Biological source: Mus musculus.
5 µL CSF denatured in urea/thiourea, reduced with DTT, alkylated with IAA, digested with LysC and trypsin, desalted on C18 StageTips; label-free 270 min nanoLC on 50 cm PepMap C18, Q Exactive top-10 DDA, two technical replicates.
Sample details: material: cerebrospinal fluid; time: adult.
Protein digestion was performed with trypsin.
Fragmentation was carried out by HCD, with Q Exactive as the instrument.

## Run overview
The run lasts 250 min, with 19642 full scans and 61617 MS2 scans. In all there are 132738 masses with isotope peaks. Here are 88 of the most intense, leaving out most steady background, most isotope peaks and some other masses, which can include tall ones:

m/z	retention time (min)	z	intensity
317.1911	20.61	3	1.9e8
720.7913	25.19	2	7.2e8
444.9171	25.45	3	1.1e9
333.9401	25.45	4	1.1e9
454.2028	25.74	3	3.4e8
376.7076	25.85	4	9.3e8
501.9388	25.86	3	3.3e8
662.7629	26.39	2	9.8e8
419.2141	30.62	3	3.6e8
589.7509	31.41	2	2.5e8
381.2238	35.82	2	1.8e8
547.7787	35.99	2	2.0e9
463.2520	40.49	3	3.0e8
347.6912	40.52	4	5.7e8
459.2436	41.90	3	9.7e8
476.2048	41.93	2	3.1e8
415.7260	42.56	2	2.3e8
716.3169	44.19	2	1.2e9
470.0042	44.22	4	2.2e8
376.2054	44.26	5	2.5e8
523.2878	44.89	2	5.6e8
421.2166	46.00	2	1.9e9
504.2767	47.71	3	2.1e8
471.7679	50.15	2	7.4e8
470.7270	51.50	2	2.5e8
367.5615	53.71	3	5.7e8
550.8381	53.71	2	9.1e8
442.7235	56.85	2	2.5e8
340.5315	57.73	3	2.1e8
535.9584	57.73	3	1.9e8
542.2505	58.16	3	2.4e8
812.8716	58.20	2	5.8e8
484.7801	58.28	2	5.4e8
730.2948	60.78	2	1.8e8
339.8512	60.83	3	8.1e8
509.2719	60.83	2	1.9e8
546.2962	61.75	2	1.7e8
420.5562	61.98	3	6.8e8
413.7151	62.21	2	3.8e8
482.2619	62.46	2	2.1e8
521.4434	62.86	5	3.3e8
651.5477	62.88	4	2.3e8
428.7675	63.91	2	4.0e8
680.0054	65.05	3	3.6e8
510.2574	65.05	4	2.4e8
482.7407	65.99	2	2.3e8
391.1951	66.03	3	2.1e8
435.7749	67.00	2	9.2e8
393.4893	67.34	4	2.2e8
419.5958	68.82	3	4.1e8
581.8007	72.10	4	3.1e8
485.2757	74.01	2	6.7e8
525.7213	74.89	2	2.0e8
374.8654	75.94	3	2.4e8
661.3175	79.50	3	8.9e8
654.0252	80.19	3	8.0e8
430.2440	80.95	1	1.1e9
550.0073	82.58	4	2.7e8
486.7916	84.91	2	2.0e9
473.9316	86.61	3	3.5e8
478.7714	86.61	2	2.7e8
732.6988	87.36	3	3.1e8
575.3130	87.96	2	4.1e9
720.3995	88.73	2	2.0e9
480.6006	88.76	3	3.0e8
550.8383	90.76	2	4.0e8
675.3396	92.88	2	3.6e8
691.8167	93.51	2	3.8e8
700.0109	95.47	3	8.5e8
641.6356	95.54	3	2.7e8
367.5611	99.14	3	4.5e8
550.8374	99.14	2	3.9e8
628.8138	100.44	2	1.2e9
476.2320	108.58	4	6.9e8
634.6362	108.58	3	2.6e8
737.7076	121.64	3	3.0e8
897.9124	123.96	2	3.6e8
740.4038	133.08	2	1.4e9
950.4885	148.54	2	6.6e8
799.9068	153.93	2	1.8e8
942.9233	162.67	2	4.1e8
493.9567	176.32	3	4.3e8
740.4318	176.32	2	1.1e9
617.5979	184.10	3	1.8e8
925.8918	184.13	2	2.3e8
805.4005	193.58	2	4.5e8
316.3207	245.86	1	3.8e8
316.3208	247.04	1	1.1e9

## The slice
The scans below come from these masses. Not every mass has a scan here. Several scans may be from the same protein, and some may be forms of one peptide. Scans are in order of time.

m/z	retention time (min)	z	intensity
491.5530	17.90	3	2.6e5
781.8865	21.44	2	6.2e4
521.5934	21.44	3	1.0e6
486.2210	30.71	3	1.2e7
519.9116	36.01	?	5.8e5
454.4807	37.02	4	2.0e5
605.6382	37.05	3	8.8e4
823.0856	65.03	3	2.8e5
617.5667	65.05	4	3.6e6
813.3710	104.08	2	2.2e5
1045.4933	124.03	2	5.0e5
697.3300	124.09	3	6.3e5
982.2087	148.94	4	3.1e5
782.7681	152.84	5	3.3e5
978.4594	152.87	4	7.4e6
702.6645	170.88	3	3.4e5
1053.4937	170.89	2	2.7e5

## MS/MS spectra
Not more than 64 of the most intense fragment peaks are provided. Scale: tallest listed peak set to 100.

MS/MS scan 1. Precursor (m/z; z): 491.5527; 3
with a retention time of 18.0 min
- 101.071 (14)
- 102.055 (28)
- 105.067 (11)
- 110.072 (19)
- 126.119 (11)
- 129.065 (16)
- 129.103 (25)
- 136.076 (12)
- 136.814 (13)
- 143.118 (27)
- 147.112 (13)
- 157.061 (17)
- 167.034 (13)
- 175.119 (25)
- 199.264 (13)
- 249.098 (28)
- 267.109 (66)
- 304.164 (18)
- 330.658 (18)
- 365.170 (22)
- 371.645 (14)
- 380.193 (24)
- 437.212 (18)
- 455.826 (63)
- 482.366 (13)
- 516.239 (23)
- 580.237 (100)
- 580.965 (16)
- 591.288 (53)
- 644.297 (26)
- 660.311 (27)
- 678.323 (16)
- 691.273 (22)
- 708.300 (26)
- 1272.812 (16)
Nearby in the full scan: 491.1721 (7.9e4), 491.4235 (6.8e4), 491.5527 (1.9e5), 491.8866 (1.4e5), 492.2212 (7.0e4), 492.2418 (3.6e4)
Possible peptides:
1) EHLGPGSSQEM[Oxidation]ER 99%
Marked peaks: y1 = 175.119; y2 = 304.164; y4 = 580.237; y5 = 708.300; b2 = 267.109; b3 = 380.193; b4 = 437.212; b6 = 591.288; b7 = 678.323; y4-CH4SO = 516.239; y5-CH4SO = 644.297; y5-NH3 = 691.273; b2-H2O = 249.098; b7-H2O = 660.311; b7-H2O²⁺ = 330.658; a1 = 102.055; imm(Q) = 101.071; imm(H) = 110.072

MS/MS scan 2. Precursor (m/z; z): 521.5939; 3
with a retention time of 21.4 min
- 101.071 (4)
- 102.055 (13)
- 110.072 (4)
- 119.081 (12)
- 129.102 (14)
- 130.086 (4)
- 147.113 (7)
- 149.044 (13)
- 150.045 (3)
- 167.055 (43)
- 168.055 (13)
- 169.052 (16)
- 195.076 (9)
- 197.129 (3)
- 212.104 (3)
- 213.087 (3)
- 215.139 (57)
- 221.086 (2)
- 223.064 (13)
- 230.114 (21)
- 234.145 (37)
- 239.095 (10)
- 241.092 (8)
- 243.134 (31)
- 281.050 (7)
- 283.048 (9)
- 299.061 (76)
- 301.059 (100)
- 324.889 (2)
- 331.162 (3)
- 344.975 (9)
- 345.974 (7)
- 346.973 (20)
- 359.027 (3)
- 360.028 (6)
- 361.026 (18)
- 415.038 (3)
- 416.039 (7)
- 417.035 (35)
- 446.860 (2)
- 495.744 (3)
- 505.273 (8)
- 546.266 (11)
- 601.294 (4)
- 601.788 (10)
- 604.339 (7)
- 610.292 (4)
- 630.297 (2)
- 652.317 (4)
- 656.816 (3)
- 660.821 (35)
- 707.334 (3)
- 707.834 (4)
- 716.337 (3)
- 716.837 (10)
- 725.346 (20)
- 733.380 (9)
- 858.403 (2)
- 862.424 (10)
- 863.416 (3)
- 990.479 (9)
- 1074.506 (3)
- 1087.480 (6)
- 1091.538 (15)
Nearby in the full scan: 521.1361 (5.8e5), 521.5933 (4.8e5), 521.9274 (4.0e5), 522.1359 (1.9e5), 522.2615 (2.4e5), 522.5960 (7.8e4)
Possible peptides:
1) IETQTQEEVRDSK 99%
Marked peaks: y1 = 147.113; y2 = 234.145; y4 = 505.273; y5 = 604.339; y6 = 733.380; y7 = 862.424; y8 = 990.479; y8²⁺ = 495.744; y9 = 1091.538; y9²⁺ = 546.266; y10²⁺ = 610.292; y11²⁺ = 660.821; y12²⁺ = 725.346; b2 = 243.134; y1-H2O = 129.102; y1-NH3 = 130.086; y3-H2O = 331.162; y9-NH3 = 1074.506; y10-H2O²⁺ = 601.294; y10-NH3²⁺ = 601.788; y11-NH3²⁺ = 652.317; y12-H2O²⁺ = 716.337; y12-NH3²⁺ = 716.837; a2 = 215.139; imm(Q) = 101.071; imm(E) = 102.055

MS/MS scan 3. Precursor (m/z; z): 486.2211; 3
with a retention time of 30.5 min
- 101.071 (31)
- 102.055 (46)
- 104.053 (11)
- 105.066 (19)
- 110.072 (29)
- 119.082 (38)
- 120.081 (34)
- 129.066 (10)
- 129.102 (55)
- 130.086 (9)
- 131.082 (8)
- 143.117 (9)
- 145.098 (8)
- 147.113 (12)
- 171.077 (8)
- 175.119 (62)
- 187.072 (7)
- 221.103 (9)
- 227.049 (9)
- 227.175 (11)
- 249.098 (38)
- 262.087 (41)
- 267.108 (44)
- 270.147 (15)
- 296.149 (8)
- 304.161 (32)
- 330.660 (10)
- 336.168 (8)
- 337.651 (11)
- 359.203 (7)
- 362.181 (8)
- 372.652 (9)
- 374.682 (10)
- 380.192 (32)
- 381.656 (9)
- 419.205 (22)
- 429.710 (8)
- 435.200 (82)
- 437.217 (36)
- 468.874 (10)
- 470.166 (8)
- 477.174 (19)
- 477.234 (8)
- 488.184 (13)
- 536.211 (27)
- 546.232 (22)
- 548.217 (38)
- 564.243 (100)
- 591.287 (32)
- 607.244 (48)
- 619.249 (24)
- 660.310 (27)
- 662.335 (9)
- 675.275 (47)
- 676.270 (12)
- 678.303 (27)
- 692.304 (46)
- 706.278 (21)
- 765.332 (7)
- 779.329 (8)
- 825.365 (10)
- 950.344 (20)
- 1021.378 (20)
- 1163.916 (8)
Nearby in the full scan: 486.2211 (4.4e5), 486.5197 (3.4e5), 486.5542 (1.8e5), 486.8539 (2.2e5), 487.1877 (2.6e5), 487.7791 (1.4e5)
Relative to scan 1, the neutral mass is about 15.99 Da lighter. Recurring here: that scan's b2, b3, b4, b6, y1 and y2. Moved by the same mass: scan 1's y4 to 564.243, y5 to 692.304.
Possible peptides:
1) EHLGPGSSQEMER 99%
Marked peaks: y1 = 175.119; y2 = 304.161; y3 = 435.200; y4 = 564.243; y5 = 692.304; y6 = 779.329; b2 = 267.108; b3 = 380.192; b4 = 437.217; b6 = 591.287; b6²⁺ = 296.149; y4-H2O = 546.232; y5-NH3 = 675.275; y5-H2O²⁺ = 337.651; y6-NH3²⁺ = 381.656; b2-H2O = 249.098; b3-H2O = 362.181; b4-H2O = 419.205; b7-H2O = 660.310; b7-H2O²⁺ = 330.660; a1 = 102.055; imm(Q) = 101.071; imm(M) = 104.053; imm(H) = 110.072

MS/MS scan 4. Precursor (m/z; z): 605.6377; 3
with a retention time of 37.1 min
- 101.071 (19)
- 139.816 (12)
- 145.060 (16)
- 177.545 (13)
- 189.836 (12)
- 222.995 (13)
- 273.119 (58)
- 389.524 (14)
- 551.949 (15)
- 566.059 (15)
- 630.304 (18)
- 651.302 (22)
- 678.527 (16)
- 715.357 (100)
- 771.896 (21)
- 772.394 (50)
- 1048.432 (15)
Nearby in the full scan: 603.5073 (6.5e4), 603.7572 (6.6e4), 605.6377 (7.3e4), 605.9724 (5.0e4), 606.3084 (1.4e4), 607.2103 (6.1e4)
Possible peptides:
1) SGQLGLPDEENRRESK 90%
Marked peaks: y10²⁺ = 630.304; y12²⁺ = 715.357; y13²⁺ = 771.896; b2 = 145.060; b3 = 273.119; imm(Q) = 101.071

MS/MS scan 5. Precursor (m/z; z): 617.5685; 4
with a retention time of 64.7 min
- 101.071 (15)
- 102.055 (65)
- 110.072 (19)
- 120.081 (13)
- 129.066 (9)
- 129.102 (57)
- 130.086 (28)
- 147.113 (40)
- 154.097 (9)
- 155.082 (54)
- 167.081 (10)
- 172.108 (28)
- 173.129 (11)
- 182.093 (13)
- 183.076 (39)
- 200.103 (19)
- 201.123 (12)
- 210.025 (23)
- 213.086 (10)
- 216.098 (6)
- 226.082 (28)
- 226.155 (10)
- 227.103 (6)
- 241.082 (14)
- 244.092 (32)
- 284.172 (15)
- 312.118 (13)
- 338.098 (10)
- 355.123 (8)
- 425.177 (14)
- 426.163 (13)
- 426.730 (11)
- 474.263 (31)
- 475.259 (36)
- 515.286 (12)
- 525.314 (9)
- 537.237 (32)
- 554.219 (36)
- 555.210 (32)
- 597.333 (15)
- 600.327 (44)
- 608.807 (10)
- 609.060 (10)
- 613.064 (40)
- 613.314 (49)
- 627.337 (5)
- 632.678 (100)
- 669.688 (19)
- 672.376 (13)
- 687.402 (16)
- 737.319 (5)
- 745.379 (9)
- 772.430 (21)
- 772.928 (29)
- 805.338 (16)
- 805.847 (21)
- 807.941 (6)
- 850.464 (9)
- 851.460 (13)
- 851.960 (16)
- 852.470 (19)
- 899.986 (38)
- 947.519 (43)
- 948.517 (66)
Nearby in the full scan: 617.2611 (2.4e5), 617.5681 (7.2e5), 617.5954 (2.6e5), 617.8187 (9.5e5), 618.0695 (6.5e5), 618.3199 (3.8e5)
Possible peptides:
1) QAENEPPSAPKENKPYALNLEK 90%
Marked peaks: y1 = 147.113; y6 = 687.402; y7 = 850.464; y8 = 947.519; y8²⁺ = 474.263; y13²⁺ = 772.430; y13³⁺ = 515.286; y14²⁺ = 807.941; y15²⁺ = 851.460; y16²⁺ = 899.986; y16³⁺ = 600.327; y17²⁺ = 948.517; y17³⁺ = 632.678; b2 = 200.103; y1-H2O = 129.102; y1-NH3 = 130.086; b2-H2O = 182.093; b2-NH3 = 183.076; b3-NH3 = 312.118; b4-H2O = 425.177; b4-NH3 = 426.163; b5-H2O = 554.219; a1 = 101.071; a2 = 172.108; parent-H2O⁴⁺ = 613.064; parent-NH3⁴⁺ = 613.314; int EN-CO = 216.098; int EN-H2O = 226.082; int PK = 226.155; int EP = 227.103; int EN = 244.092; int PKENK = 597.333; imm(E) = 102.055; y13²⁺ isotope = 772.928; y15²⁺ isotope = 851.960

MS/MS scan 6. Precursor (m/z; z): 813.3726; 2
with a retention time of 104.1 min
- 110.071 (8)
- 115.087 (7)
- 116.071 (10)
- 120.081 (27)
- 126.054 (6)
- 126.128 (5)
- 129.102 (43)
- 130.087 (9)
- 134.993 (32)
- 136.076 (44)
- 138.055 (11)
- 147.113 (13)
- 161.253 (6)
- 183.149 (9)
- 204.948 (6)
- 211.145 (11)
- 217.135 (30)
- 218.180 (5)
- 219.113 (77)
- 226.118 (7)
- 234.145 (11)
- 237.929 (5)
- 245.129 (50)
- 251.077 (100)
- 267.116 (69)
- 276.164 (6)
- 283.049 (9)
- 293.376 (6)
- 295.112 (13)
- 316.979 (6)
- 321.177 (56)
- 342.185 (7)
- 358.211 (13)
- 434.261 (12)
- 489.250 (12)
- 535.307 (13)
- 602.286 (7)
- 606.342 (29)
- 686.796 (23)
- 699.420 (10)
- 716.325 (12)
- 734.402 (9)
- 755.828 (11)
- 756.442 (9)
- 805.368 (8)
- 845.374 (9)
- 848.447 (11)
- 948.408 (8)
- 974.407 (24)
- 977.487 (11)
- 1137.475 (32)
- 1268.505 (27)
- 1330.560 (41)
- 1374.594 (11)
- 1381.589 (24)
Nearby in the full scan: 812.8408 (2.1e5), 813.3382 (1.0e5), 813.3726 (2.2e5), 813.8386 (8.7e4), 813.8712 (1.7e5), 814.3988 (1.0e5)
Possible peptides:
1) FPLMYEENSRENP 90%
Marked peaks: y1 = 116.071; y5 = 602.286; y6 = 716.325; y7 = 845.374; y8 = 974.407; y9 = 1137.475; y10 = 1268.505; y11 = 1381.589; b2 = 245.129; b3 = 358.211; b4 = 489.250; b12²⁺ = 755.828; a2 = 217.135; int PLM = 342.185; imm(F) = 120.081; imm(Y) = 136.076

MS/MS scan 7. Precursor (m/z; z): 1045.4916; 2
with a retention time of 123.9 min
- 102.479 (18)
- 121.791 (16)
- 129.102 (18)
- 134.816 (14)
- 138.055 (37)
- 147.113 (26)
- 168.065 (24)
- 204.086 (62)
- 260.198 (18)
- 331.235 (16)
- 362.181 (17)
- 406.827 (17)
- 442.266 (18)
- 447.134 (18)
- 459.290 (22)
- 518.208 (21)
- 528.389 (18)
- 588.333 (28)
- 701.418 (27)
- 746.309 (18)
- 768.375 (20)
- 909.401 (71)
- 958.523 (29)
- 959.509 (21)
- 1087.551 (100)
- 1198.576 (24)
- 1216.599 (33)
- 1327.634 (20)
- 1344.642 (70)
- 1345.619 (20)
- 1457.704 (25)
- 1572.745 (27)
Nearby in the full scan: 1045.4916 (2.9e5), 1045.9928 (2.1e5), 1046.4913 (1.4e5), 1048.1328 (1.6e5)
Possible peptides:
1) VSSEDDLQEEEQLEQAIK 99%
Marked peaks: y1 = 147.113; y2 = 260.198; y3 = 331.235; y4 = 459.290; y5 = 588.333; y6 = 701.418; y8 = 958.523; y9 = 1087.551; y10 = 1216.599; y11 = 1344.642; y13 = 1572.745; b5 = 518.208; b7 = 746.309; y1-H2O = 129.102; y4-NH3 = 442.266; y10-H2O = 1198.576; y11-NH3 = 1327.634; int SEDD = 447.134

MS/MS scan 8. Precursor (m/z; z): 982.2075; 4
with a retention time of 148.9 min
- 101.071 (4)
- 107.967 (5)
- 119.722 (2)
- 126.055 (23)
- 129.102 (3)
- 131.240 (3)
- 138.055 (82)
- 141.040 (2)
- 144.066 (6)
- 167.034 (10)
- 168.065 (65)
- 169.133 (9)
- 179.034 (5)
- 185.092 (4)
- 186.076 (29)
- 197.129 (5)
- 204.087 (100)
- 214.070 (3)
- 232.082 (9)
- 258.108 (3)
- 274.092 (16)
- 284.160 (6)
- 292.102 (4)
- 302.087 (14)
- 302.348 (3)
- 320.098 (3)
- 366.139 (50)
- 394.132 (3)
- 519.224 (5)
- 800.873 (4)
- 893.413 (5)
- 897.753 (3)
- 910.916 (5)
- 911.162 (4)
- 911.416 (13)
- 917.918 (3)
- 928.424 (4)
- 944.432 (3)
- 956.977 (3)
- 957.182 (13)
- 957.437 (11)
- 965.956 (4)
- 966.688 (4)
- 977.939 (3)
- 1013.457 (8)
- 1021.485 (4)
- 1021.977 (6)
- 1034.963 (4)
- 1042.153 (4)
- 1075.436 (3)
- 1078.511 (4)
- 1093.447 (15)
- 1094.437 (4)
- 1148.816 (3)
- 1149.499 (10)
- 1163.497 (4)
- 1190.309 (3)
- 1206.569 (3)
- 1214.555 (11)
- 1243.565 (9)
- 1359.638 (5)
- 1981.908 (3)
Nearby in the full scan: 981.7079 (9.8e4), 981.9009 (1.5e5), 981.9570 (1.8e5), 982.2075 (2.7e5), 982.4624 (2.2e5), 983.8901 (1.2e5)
Possible peptides:
1) VPSPVSSEDDLQEEEQLEQAIKEHLGP[Oxidation]GSSQEMER with an M+2 precursor 65%
2) VPSPVSSEDDLQEEEQLEQAIKEHLGPGSSQEM[Oxidation]ER with an M+2 precursor 20%
These differ only in where the modification sits.
Marked peaks (first sequence): y10 = 1093.447; y14²⁺ = 800.873; y17²⁺ = 956.977; y18²⁺ = 1021.485; y21²⁺ = 1206.569; y32⁴⁺ = 910.916; b2 = 197.129; b3 = 284.160; b10 = 1013.457; b24²⁺ = 1359.638; y10-H2O = 1075.436; a2 = 169.133; imm(Q) = 101.071; y32⁴⁺ isotope = 911.162; y32⁴⁺ 2nd isotope = 911.416

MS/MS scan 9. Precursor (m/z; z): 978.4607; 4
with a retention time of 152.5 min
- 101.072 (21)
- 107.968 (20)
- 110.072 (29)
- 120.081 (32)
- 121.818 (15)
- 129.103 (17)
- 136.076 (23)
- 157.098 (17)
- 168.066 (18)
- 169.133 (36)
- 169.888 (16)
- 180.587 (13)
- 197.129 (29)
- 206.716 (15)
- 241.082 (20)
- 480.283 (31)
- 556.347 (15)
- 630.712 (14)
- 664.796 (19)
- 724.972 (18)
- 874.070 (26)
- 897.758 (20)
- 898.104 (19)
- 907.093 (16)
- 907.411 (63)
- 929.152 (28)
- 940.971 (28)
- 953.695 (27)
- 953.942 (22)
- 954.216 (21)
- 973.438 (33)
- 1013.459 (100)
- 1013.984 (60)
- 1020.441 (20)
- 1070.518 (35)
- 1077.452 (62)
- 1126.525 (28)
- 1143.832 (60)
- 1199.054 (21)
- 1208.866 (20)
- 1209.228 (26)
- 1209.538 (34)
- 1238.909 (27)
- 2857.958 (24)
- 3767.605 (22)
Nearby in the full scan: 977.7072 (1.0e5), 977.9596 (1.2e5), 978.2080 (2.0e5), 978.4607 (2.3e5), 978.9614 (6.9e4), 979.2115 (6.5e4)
Possible peptides:
1) VPSPVSSEDDLQEEEQLEQ[Deamidated]AIKEHLGPGSSQEMER with an M+2 precursor 85%
Marked peaks: y9 = 1020.441; y10 = 1077.452; y18²⁺ = 1013.984; y19²⁺ = 1070.518; y21²⁺ = 1199.054; y30³⁺ = 1143.832; y32³⁺ = 1209.228; b2 = 197.129; b5 = 480.283; b10 = 1013.459; b11 = 1126.525; b24³⁺ = 907.093; a2 = 169.133; parent-H2O⁴⁺ = 973.438; imm(Q) = 101.072; imm(H) = 110.072

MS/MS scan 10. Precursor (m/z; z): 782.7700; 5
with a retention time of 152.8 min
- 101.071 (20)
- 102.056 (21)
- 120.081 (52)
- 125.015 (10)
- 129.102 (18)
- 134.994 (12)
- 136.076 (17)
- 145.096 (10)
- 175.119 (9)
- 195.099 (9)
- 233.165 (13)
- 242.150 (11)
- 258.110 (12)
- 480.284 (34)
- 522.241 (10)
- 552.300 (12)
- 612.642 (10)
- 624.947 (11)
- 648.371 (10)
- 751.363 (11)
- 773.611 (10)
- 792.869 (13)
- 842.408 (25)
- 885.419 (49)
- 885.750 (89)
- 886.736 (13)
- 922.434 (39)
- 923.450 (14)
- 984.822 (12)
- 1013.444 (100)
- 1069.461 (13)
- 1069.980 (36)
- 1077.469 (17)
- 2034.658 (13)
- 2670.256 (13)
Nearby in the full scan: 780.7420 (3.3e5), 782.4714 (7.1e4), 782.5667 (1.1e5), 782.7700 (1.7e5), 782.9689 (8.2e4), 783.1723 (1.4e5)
Possible peptides:
1) VPSPVSSEDDLQEEEQLEQAIKEHLGPGSSQEMER with an M+2 precursor 55%
Marked peaks: y1 = 175.119; y10 = 1077.469; y14²⁺ = 792.869; y22³⁺ = 842.408; y23³⁺ = 885.419; b5 = 480.284; b10 = 1013.444; imm(Q) = 101.071; imm(E) = 102.056; y23³⁺ isotope = 885.750

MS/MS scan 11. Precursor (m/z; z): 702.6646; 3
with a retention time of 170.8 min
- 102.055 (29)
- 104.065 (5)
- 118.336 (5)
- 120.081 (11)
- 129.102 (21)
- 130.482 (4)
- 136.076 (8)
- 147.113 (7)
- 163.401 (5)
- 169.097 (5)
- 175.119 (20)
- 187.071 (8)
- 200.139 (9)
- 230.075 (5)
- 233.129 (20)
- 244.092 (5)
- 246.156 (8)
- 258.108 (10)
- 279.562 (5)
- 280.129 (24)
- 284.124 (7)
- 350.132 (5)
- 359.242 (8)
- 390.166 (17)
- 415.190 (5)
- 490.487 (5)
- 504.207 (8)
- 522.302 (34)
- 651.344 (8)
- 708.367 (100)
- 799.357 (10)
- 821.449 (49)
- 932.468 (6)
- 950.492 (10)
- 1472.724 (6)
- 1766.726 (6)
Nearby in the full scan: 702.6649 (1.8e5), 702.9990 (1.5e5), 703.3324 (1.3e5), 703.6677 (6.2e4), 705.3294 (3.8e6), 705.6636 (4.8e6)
Possible peptides:
1) [Gln->pyro-Glu]-QAPYENLNDQELGEYLAR 99%
Marked peaks: y1 = 175.119; y2 = 246.156; y3 = 359.242; y4 = 522.302; y5 = 651.344; y6 = 708.367; y7 = 821.449; y8 = 950.492; b3 = 280.129; b7 = 799.357; int AP = 169.097; int GE = 187.071; int ND = 230.075; int EN = 244.092; int QE = 258.108; int GEY = 350.132; int PYE = 390.166; int PYEN = 504.207; imm(E) = 102.055; imm(Y) = 136.076

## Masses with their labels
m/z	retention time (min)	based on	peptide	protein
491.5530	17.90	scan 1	EHLGPGSSQEM[Oxidation]ER	Scg2
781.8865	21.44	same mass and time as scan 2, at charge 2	IETQTQEEVRDSK	Scg2
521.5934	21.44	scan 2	IETQTQEEVRDSK	Scg2
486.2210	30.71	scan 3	EHLGPGSSQEMER	Scg2
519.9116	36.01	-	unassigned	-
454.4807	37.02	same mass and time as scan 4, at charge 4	SGQLGLPDEENRRESK	Scg2
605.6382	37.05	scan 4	SGQLGLPDEENRRESK	Scg2
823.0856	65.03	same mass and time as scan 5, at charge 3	QAENEPPSAPKENKPYALNLEK	Scg2
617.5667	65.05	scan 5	QAENEPPSAPKENKPYALNLEK	Scg2
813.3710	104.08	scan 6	FPLMYEENSRENP	Scg2
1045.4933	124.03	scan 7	VSSEDDLQEEEQLEQAIK	Scg2
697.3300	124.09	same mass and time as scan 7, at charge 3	VSSEDDLQEEEQLEQAIK	Scg2
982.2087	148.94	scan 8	VPSPVSSEDDLQEEEQLEQAIKEHLGP[Oxidation]GSSQEMER with an M+2 precursor (site uncertain)	Scg2
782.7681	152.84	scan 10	VPSPVSSEDDLQEEEQLEQAIKEHLGPGSSQEMER with an M+2 precursor (uncertain)	Scg2, if the peptide is right
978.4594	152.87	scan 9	VPSPVSSEDDLQEEEQLEQ[Deamidated]AIKEHLGPGSSQEMER with an M+2 precursor	Scg2
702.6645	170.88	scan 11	[Gln->pyro-Glu]-QAPYENLNDQELGEYLAR	Scg2
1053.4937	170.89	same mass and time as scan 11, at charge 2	[Gln->pyro-Glu]-QAPYENLNDQELGEYLAR	Scg2

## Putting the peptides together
- Scans 1, 2, 3, 4, 5, 6, 7, 8, 9 and 11: 8 peptides of Secretogranin-2 (Scg2, Q03517). These scans cover residues 122-143, 168-180, 259-271, 287-302, 493-510 and 527-561 of its 617 residues. Scan 10 may belong here too.